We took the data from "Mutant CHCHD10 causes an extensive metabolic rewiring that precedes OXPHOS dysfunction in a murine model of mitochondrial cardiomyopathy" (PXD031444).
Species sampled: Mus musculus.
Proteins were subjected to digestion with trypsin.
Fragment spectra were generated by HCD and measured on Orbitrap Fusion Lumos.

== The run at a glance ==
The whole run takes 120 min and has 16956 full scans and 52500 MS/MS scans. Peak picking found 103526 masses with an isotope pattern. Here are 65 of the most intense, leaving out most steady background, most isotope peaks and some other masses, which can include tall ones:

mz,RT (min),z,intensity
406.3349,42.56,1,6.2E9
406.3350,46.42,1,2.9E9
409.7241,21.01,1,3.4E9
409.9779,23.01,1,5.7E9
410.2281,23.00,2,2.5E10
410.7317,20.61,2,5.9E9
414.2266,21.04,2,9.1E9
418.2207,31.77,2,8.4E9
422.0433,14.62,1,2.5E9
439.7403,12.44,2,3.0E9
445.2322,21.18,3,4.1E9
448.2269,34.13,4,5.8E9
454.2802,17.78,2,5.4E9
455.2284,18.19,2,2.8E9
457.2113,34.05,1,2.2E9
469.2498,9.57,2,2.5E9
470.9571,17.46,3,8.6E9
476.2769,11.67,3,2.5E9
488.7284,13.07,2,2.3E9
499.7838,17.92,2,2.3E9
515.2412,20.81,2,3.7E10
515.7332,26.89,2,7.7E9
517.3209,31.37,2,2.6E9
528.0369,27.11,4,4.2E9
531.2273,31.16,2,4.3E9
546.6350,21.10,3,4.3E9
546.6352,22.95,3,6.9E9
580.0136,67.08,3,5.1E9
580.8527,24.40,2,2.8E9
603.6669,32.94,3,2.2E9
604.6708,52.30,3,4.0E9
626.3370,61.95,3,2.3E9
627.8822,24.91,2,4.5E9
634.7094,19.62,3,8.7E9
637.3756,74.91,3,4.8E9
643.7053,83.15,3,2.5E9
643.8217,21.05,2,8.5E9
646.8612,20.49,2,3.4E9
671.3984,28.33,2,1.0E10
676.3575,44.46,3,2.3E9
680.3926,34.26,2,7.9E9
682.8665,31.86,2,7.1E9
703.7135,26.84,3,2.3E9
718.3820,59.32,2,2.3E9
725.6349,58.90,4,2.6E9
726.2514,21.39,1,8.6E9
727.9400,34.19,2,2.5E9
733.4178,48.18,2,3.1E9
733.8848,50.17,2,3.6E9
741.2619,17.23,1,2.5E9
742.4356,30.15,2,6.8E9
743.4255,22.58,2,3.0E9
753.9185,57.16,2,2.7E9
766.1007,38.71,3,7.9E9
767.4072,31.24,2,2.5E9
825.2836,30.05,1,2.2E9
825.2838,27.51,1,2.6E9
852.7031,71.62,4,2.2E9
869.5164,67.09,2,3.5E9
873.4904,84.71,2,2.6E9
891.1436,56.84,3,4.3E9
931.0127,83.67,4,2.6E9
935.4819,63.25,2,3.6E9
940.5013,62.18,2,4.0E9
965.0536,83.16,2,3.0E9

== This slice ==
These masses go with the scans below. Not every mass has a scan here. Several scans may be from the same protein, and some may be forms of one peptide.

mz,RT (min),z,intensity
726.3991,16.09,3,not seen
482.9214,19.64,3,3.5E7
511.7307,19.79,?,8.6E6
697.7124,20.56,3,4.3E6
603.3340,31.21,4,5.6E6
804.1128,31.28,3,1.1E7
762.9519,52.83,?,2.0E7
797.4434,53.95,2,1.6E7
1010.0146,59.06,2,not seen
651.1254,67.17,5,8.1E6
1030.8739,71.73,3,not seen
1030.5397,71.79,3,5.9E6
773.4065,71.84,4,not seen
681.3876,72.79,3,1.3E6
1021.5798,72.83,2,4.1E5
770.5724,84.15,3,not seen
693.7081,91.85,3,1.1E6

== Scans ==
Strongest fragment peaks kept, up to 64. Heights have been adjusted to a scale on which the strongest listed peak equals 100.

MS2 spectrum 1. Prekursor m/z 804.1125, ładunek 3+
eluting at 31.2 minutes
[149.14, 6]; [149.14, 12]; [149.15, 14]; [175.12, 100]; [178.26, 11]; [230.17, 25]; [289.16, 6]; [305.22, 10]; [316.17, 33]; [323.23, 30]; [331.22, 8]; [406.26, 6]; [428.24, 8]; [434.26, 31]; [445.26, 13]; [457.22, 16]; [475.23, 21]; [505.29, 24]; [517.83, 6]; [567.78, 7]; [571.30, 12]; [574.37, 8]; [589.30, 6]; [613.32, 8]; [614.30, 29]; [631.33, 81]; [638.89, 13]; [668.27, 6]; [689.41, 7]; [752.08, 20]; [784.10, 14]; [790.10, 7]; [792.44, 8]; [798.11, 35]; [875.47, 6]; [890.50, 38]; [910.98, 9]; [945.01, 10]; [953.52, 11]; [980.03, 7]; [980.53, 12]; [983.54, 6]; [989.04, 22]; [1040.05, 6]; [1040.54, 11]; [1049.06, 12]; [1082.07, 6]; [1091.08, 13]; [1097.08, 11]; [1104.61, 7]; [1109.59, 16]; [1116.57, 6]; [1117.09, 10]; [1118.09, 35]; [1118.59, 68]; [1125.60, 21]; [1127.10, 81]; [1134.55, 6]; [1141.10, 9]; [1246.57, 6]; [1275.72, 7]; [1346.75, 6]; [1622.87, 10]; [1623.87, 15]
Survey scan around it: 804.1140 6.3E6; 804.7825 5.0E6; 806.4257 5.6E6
Assigned peaks: 175.12 y1, 305.22 whole tag, 316.17 y5++, 331.22 y2, 406.26 a1, 428.24 y3-NH3, 434.26 b1, 445.26 y3, 457.22 int. GENR, 505.29 b2, 517.83 b4++, 567.78 y10++, 574.37 b5++, 613.32 y5-H2O, 614.30 y5-NH3, 631.33 y5, 638.89 b6++, 689.41 b7++, 798.11 p-H2O+++, 890.50 b11++, 945.01 y14-NH3++, 953.52 y14++, 980.03 y15-H2O++, 980.53 y15-NH3++, 983.54 b13++, 989.04 y15++, 1134.55 y10, 1246.57 y11-NH3
ID: [TMTpro]-EAPK[TMTpro]IETSSLDGENRR
Posterior probability: 99%
Next best: nothing close
Source protein: Nidogen-2 (Nid2, O88322)

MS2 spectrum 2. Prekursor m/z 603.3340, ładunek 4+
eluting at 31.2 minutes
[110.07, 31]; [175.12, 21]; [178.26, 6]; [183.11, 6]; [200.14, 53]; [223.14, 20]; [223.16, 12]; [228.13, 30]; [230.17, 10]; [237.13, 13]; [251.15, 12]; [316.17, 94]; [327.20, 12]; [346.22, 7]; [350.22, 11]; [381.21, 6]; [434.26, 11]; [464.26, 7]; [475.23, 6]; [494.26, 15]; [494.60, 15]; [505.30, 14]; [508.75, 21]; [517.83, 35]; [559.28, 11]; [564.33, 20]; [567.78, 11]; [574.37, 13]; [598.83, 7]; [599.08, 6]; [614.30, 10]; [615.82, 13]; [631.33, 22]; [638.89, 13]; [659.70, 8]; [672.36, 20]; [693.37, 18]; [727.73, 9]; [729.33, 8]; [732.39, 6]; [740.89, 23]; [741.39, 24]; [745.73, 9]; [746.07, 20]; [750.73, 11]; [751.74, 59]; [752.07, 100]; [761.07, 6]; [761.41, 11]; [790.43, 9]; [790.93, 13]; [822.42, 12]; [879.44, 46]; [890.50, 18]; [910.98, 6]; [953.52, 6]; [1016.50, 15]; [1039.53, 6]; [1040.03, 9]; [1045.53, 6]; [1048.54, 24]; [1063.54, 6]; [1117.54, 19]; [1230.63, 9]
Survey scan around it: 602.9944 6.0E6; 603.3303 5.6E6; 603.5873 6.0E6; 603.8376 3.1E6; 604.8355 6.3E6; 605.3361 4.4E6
Same neutral mass as scan 1, at another charge and at about the same time. The peaks in common include that scan's b5++, b6++, b11++, y1, y5, y5++, y10++ and y14++.
Assigned peaks: 175.12 y1, 223.14 y3++, 316.17 y5++, 434.26 b1, 505.30 b2, 517.83 b4++, 567.78 y10++, 574.37 b5++, 598.83 p-H2O++++, 599.08 p-NH3++++, 614.30 y5-NH3, 631.33 y5, 638.89 b6++, 659.70 y15+++, 729.33 y6-NH3, 890.50 b11++, 953.52 y14++
ID: [TMTpro]-EAPK[TMTpro]IETSSLDGENRR
Posterior probability: 99%
Next best: nothing close
Source protein: Nidogen-2 (Nid2, O88322)

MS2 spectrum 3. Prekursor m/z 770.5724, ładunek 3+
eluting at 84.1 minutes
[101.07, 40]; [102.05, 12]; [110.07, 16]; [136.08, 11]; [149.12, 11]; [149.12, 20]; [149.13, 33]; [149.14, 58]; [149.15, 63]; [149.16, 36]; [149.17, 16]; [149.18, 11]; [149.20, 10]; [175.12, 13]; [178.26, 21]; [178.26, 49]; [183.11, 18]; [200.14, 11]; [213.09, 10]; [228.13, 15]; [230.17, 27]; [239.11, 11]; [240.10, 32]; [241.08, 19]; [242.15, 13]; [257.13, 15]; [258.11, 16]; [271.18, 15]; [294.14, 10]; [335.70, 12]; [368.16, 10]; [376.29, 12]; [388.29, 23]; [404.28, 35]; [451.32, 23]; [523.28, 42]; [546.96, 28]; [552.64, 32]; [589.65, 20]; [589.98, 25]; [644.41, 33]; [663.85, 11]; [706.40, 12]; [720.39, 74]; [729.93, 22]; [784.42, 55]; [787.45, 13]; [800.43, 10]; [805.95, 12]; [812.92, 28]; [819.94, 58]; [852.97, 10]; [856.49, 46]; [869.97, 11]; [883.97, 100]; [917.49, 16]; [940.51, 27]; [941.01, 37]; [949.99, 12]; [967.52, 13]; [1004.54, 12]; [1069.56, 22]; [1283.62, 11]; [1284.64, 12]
Assigned peaks: -
ID: not identified

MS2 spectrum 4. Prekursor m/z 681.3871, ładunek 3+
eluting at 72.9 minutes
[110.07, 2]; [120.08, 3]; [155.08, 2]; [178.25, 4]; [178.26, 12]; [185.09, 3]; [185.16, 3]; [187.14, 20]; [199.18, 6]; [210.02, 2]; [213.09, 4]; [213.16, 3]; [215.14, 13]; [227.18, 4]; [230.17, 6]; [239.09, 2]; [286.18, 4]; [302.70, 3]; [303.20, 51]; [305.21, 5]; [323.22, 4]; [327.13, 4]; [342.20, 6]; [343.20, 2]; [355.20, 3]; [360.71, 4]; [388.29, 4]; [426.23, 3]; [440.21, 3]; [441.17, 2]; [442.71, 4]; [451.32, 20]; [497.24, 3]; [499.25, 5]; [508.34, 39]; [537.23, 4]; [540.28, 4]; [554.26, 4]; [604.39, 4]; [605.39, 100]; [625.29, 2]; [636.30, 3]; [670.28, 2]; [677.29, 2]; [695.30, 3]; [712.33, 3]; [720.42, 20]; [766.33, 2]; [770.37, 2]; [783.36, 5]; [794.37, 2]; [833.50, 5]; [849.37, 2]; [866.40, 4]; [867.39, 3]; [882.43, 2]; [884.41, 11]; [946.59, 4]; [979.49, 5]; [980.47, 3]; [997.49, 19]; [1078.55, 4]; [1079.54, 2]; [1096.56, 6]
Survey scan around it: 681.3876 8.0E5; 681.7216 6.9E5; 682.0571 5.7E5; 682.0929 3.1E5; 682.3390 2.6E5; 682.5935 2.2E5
Assigned peaks: 155.08 int. GP, 185.09 int. PD-CO, 185.16 int. LV-CO, 187.14 a2, 199.18 int. LL-CO, 213.09 int. PD, 213.16 int. LV, 215.14 b2, 227.18 int. LL, 286.18 b3, 303.20 y3++, 305.21 whole tag, 327.13 int. PDN, 342.20 int. LLD, 343.20 int. LASA, 355.20 b4-H2O, 360.71 y4++, 426.23 b5-H2O, 440.21 int. PDNL, 451.32 y1, 508.34 y2, 540.28 b7-H2O, 605.39 y3, 720.42 y4, 770.37 b9, 833.50 y5, 866.40 b10-H2O, 867.39 b10-NH3, 884.41 b10, 946.59 y6, 979.49 b11-H2O, 980.47 b11-NH3, 997.49 b11, 1078.55 b12-H2O, 1079.54 b12-NH3, 1096.56 b12
ID: TLASAGGPDNLVLLDPGK[TMTpro]
Posterior probability: 99%
Next best: nothing close
Source protein: Alpha-adducin (Add1, Q9QYC0)

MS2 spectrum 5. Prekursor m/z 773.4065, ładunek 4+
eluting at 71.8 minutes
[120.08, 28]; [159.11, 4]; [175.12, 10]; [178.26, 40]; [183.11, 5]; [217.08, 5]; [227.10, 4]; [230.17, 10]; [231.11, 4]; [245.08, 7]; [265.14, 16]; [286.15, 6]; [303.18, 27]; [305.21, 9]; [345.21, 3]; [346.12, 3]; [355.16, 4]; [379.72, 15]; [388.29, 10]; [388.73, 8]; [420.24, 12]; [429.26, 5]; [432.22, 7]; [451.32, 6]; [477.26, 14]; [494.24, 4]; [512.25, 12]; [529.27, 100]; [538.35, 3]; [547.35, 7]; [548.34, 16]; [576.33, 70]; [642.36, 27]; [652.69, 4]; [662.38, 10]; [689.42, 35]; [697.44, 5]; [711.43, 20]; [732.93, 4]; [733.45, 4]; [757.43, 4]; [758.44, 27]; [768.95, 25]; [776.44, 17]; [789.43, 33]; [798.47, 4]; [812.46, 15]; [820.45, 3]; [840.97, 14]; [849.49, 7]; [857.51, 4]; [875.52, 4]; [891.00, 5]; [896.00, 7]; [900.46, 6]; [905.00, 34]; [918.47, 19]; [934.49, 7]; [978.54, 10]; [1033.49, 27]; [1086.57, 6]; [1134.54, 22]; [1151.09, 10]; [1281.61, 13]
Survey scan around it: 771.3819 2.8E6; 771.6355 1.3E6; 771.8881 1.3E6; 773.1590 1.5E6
Assigned peaks: 120.08 immonium F, 175.12 y1, 217.08 int. TD, 227.10 int. PE, 245.08 int. DE, 265.14 y4++, 286.15 y2-NH3, 303.18 y2, 305.21 whole tag, 346.12 int. TDE, 355.16 int. PEQ, 420.24 b1, 432.22 y3, 477.26 b2, 512.25 y4-NH3, 529.27 y4, 547.35 int. NK[TMTpro], 548.34 a3, 576.33 b3, 642.36 y5, 662.38 int. NK[TMTpro]D, 689.42 b4, 711.43 b8++, 733.45 int. SVNK[TMTpro], 758.44 b5-H2O, 768.95 b9++, 776.44 b5, 789.43 y6, 812.46 b10++, 840.97 b11++, 857.51 b6-H2O, 875.52 b6, 896.00 b12-H2O++, 900.46 y7-H2O, 905.00 b12++, 918.47 y7, 978.54 b13++, 1033.49 y8, 1086.57 b15++, 1134.54 y9, 1151.09 b16++, 1281.61 y10
ID: [TMTpro]-DGVISVNK[TMTpro]DSGQFTDEFLPEQR selected as M+1
Posterior probability: 99%
Next best: nothing close
Source protein: Nidogen-2 (Nid2, O88322)

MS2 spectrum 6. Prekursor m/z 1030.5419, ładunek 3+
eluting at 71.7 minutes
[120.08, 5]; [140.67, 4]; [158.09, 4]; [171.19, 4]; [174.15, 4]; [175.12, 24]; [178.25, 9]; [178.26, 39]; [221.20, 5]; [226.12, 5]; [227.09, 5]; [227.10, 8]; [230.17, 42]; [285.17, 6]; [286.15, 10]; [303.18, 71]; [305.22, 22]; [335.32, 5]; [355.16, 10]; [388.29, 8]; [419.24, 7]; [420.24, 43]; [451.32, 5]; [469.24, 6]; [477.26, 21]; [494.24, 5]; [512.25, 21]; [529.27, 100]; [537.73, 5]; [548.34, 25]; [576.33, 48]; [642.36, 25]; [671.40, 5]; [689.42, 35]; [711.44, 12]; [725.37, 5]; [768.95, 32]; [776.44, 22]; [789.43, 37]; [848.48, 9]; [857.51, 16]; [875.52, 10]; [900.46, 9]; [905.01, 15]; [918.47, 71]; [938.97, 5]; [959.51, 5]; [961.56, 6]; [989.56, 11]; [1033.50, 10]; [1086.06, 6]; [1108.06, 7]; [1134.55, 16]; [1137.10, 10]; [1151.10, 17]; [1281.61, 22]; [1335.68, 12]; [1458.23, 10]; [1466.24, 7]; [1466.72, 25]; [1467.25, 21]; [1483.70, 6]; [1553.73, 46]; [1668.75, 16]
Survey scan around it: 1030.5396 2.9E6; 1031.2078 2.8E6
Assigned peaks: 120.08 immonium F, 158.09 y1-NH3, 175.12 y1, 227.10 int. PE, 285.17 y2-H2O, 286.15 y2-NH3, 303.18 y2, 305.22 whole tag, 355.16 int. PEQ, 420.24 b1, 477.26 b2, 512.25 y4-NH3, 529.27 y4, 548.34 a3, 576.33 b3, 642.36 y5, 671.40 b4-H2O, 689.42 b4, 711.44 b8++, 768.95 b9++, 776.44 b5, 789.43 y6, 857.51 b6-H2O, 875.52 b6, 900.46 y7-H2O, 905.01 b12++, 918.47 y7, 961.56 a7, 989.56 b7, 1033.50 y8, 1108.06 y16++, 1134.55 y9, 1151.10 b16++, 1281.61 y10, 1335.68 y21++, 1553.73 y13, 1668.75 y14
ID: [TMTpro]-DGVISVNK[TMTpro]DSGQFTDEFLPEQR
Posterior probability: 99%
Next best: nothing close
Source protein: Nidogen-2 (Nid2, O88322)

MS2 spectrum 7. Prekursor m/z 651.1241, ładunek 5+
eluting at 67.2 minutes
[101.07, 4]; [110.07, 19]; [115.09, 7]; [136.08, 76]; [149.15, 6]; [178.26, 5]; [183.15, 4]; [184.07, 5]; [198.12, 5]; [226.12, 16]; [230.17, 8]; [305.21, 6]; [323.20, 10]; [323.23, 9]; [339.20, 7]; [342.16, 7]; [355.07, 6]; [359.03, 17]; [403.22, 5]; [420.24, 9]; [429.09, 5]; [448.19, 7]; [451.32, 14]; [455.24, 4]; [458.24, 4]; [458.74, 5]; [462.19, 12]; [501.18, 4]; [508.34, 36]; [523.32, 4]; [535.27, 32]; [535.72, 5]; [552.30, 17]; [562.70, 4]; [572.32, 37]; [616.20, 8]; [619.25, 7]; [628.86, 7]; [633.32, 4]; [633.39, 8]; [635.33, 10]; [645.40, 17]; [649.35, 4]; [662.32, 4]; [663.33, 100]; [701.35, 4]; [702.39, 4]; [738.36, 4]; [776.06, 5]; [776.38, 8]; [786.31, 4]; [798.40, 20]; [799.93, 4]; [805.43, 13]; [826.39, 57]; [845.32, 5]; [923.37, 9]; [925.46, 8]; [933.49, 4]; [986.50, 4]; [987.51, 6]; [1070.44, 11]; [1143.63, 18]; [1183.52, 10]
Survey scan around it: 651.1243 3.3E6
Assigned peaks: 101.07 immonium Q, 110.07 immonium H, 136.08 immonium Y, 198.12 int. PQ-CO, 226.12 int. PQ, 305.21 whole tag, 323.20 y3++, 339.20 int. PLQ, 342.16 int. GHF, 403.22 y4++, 420.24 b1, 451.32 y1, 455.24 int. LGHF, 458.74 y5-NH3++, 501.18 int. PQC[Carbamidomethyl]D, 508.34 y2, 535.27 b2, 572.32 y7++, 616.20 int. PQC[Carbamidomethyl]DD, 628.86 y8++, 635.33 a3, 645.40 y3, 663.33 b3, 702.39 y9++, 776.06 y17+++, 776.38 y17+++ isotope, 798.40 a4, 805.43 y4, 826.39 b4, 925.46 b5, 933.49 y5, 1143.63 y7
ID: [TMTpro]-DDQYVPQC[Carbamidomethyl]DDLGHFIPLQC[Carbamidomethyl]HGK[TMTpro] selected as M+1
Posterior probability: 95%
Next best: nothing close
Source protein: Nidogen-2 (Nid2, O88322)

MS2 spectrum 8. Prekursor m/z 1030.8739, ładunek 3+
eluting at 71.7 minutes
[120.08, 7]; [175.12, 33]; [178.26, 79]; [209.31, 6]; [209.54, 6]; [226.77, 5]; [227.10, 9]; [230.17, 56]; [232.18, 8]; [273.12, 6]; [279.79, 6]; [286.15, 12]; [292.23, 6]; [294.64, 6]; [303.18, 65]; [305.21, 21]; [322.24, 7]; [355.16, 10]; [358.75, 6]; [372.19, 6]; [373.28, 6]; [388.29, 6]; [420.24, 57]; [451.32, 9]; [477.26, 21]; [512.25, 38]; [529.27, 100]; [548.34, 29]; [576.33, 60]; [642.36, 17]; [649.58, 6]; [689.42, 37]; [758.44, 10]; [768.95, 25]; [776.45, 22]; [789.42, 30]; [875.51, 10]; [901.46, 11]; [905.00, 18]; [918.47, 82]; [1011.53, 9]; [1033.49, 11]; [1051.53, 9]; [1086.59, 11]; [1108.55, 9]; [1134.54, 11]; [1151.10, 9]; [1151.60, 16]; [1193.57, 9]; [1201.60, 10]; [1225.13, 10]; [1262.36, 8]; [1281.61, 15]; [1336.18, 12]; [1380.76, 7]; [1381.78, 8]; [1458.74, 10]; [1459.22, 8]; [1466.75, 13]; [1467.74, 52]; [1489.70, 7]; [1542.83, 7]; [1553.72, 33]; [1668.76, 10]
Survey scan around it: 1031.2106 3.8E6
Assigned peaks: 120.08 immonium F, 175.12 y1, 227.10 int. PE, 273.12 int. SGQ, 286.15 y2-NH3, 303.18 y2, 305.21 whole tag, 355.16 int. PEQ, 420.24 b1, 477.26 b2, 512.25 y4-NH3, 529.27 y4, 548.34 a3, 576.33 b3, 642.36 y5, 689.42 b4, 758.44 b5-H2O, 768.95 b9++, 776.45 b5, 789.42 y6, 875.51 b6, 905.00 b12++, 918.47 y7, 1033.49 y8, 1086.59 b15++, 1134.54 y9, 1151.10 b16++, 1151.60 b16++ isotope, 1281.61 y10, 1553.72 y13, 1668.76 y14
ID: [TMTpro]-DGVISVNK[TMTpro]DSGQFTDEFLPEQR selected as M+1
Posterior probability: 90%
Next best: nothing close
Source protein: Nidogen-2 (Nid2, O88322)

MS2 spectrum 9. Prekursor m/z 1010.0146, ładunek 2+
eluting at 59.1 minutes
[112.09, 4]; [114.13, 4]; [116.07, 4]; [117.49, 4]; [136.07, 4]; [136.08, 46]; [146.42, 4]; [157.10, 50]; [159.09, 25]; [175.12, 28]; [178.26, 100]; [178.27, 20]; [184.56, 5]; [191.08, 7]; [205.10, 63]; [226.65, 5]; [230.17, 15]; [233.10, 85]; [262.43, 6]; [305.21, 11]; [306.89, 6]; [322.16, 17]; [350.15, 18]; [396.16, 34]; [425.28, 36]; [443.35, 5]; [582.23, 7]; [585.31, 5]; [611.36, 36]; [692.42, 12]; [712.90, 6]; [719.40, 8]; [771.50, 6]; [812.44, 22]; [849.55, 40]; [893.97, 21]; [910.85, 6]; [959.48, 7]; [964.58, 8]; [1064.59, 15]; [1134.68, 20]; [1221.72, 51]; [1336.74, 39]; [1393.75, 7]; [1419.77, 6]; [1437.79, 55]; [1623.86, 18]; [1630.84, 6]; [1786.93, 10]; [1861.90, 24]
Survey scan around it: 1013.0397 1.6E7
Assigned peaks: 112.09 immonium R-NH3, 136.08 immonium Y, 159.09 immonium W, 175.12 y1, 205.10 a2, 233.10 b2, 305.21 whole tag, 322.16 int. YW-CO, 350.15 int. YW, 396.16 b3, 582.23 b4, 611.36 y8++, 719.40 y10++, 812.44 y11++, 849.55 y4, 893.97 y12++, 964.58 y5, 1134.68 y7, 1221.72 y8, 1336.74 y9, 1419.77 y10-H2O, 1437.79 y10, 1623.86 y11, 1786.93 y12
ID: TMYWTDSGLDK[TMTpro]IER
Posterior probability: 99%
Next best: nothing close
Source protein: Nidogen-2 (Nid2, O88322)

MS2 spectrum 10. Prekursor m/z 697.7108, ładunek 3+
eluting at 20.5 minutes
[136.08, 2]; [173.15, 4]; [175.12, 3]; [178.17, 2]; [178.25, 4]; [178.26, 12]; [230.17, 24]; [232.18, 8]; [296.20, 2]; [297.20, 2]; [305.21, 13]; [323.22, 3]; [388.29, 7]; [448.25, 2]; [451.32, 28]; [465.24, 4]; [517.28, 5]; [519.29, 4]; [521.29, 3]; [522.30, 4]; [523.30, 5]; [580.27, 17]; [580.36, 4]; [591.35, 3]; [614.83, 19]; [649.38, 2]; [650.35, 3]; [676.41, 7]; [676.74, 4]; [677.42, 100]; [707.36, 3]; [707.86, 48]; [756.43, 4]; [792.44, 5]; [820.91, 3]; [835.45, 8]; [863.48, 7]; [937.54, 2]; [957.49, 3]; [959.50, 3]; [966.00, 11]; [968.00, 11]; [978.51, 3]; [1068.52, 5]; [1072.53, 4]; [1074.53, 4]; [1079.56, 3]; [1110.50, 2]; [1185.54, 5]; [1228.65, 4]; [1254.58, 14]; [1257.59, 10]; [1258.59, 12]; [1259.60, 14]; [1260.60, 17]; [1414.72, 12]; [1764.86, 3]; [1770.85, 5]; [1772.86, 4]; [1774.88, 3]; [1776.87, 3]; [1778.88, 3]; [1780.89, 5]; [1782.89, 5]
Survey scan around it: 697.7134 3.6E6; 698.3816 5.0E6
Assigned peaks: 305.21 whole tag, 451.32 y1, 465.24 b1, 580.27 b2, 580.36 y2, 614.83 b5++, 649.38 int. DK[TMTpro]T, 650.35 b6++, 677.42 y3, 707.86 b7++, 756.43 y8++, 792.44 y4, 820.91 b9++, 863.48 y5, 978.51 y6, 1079.56 y7, 1228.65 b5, 1414.72 b7
ID: [TMTpro]-C[Carbamidomethyl]DK[TMTpro]TDADPEK[TMTpro]
Posterior probability: 99%
Next best: nothing close
Source protein: Translation initiation factor IF-2, mitochondrial (Mtif2, Q91YJ5)

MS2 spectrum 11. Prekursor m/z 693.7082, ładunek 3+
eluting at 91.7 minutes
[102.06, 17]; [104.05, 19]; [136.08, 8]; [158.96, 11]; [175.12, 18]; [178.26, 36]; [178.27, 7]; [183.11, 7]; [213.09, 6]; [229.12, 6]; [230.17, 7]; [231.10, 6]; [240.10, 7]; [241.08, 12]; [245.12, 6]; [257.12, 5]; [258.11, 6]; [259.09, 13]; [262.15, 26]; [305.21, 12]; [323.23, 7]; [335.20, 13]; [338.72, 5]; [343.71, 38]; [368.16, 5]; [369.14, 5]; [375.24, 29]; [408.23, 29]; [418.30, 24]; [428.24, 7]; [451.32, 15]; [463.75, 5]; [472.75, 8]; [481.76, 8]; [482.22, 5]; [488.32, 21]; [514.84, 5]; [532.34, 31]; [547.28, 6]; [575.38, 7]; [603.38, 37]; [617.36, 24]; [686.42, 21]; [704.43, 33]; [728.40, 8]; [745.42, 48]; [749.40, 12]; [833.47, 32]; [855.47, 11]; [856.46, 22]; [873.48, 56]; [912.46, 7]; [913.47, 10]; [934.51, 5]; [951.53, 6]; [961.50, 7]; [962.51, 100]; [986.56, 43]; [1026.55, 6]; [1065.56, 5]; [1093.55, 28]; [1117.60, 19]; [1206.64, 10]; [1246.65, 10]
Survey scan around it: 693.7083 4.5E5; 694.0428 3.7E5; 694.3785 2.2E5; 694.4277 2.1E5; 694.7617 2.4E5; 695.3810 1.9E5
Assigned peaks: 102.06 immonium E, 104.05 immonium M, 175.12 y1, 213.09 int. TE-H2O, 231.10 int. TE, 240.10 int. QE-H2O, 241.08 int. EE-H2O, 245.12 y2-NH3, 257.12 int. QQ, 258.11 int. QE, 259.09 int. EE, 262.15 y2, 305.21 whole tag, 375.24 y3, 418.30 b1, 428.24 y7-H2O++, 488.32 y4, 532.34 b2, 575.38 a3, 603.38 b3, 617.36 y5, 686.42 b4-H2O, 704.43 b4, 728.40 y6-NH3, 745.42 y6, 833.47 b5, 855.47 y7-H2O, 856.46 y7-NH3, 873.48 y7, 934.51 a6, 962.51 b6, 986.56 y8, 1065.56 a7, 1093.55 b7, 1117.60 y9, 1206.64 b8, 1246.65 y10
ID: [TMTpro]-LNATEEMLQQELLSR
Posterior probability: 99%
Next best: nothing close
Source protein: Liprin-beta-1 (Ppfibp1, Q8C8U0)

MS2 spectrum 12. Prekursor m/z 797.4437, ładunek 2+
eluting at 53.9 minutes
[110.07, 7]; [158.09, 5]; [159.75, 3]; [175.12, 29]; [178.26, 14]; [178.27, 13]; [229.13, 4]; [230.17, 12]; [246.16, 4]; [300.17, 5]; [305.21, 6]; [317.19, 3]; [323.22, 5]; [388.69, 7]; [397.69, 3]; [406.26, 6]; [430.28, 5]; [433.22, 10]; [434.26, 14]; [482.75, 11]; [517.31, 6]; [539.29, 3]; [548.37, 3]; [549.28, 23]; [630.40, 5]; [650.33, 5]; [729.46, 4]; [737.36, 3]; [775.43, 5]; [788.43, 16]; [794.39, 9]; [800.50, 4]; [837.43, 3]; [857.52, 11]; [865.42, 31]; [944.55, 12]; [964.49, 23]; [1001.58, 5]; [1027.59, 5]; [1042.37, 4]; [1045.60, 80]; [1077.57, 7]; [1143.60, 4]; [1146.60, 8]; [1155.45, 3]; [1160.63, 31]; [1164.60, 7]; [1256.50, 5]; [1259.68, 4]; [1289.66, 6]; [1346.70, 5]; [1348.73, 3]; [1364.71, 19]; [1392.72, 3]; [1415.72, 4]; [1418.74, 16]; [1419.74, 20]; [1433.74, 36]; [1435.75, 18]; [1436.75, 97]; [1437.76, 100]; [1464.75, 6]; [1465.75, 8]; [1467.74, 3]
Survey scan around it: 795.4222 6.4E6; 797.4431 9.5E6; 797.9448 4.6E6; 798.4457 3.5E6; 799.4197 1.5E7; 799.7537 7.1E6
Assigned peaks: 158.09 y1-NH3, 175.12 y1, 229.13 y2-NH3, 246.16 y2, 300.17 y3-NH3, 305.21 whole tag, 317.19 y3, 406.26 a1, 430.28 y4, 434.26 b1, 517.31 y5, 549.28 b2, 630.40 y6, 650.33 b3, 729.46 y7, 737.36 b4, 788.43 p-H2O++, 794.39 b5, 800.50 y8, 837.43 a6, 857.52 y9, 865.42 b6, 944.55 y10, 964.49 b7, 1027.59 y11-H2O, 1045.60 y11, 1077.57 b8, 1143.60 y12-NH3, 1146.60 b9-H2O, 1160.63 y12, 1164.60 b9, 1259.68 b10-H2O, 1348.73 b11
ID: [TMTpro]-EDTSGAVLSLAAR
Posterior probability: 99%
Next best: nothing close
Source protein: Nidogen-2 (Nid2, O88322)

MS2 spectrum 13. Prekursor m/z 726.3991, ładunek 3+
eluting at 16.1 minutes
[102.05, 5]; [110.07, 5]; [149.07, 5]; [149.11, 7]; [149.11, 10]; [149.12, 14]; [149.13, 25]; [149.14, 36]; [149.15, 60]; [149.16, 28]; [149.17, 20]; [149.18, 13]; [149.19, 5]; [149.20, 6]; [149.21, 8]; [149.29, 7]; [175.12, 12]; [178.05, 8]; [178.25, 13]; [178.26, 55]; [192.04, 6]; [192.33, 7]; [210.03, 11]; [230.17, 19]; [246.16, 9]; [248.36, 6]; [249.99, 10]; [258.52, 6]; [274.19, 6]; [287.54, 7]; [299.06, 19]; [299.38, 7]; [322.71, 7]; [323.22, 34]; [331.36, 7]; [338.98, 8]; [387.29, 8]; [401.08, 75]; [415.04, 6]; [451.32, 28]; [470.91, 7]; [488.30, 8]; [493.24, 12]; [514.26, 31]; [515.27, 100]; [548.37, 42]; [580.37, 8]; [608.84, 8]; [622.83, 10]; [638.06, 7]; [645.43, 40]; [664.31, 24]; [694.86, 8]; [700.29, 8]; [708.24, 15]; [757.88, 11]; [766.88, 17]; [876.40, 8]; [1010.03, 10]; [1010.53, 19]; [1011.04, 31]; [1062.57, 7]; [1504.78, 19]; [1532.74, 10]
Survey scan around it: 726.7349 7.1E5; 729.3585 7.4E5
Assigned peaks: 102.05 immonium E, 323.22 y3++, 451.32 y1, 548.37 y2, 622.83 b10++, 645.43 y3, 694.86 b12++, 757.88 b14-H2O++, 766.88 b14++, 1062.57 y8, 1532.74 b14
ID: [TMTpro]-SRSPGTPAGEGSGSPPK[TMTpro]
Posterior probability: 90%
Next best: nothing close
Source protein: Alpha-adducin (Add1, Q9QYC0)

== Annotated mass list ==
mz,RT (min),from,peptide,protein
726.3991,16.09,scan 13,[TMTpro]-SRSPGTPAGEGSGSPPK[TMTpro],Add1
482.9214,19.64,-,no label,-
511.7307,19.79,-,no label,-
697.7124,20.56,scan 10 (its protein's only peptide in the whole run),[TMTpro]-C[Carbamidomethyl]DK[TMTpro]TDADPEK[TMTpro],Mtif2 (rests on one peptide)
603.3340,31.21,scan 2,[TMTpro]-EAPK[TMTpro]IETSSLDGENRR,Nid2
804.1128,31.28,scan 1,[TMTpro]-EAPK[TMTpro]IETSSLDGENRR,Nid2
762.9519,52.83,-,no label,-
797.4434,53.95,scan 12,[TMTpro]-EDTSGAVLSLAAR,Nid2
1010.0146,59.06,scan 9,TMYWTDSGLDK[TMTpro]IER,Nid2
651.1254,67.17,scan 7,[TMTpro]-DDQYVPQC[Carbamidomethyl]DDLGHFIPLQC[Carbamidomethyl]HGK[TMTpro] selected as M+1,Nid2
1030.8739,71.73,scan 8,[TMTpro]-DGVISVNK[TMTpro]DSGQFTDEFLPEQR selected as M+1,Nid2
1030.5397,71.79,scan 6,[TMTpro]-DGVISVNK[TMTpro]DSGQFTDEFLPEQR,Nid2
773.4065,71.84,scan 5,[TMTpro]-DGVISVNK[TMTpro]DSGQFTDEFLPEQR selected as M+1,Nid2
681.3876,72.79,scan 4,TLASAGGPDNLVLLDPGK[TMTpro],Add1
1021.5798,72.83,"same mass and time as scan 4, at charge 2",TLASAGGPDNLVLLDPGK[TMTpro],Add1
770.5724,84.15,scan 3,no label,-
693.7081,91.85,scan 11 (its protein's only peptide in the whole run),[TMTpro]-LNATEEMLQQELLSR,Ppfibp1 (rests on one peptide)

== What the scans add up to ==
- Scans 1, 2, 5, 6, 7, 8, 9 and 12: 5 peptides of Nidogen-2 (Nid2, O88322). These scans cover residues 126-138, 1064-1085, 1227-1240, 1279-1294 and 1364-1385 of its 1403 residues.
- Scans 4 and 13: 2 peptides of Alpha-adducin (Add1, Q9QYC0). These scans cover residues 331-348 and 353-369 of its 735 residues.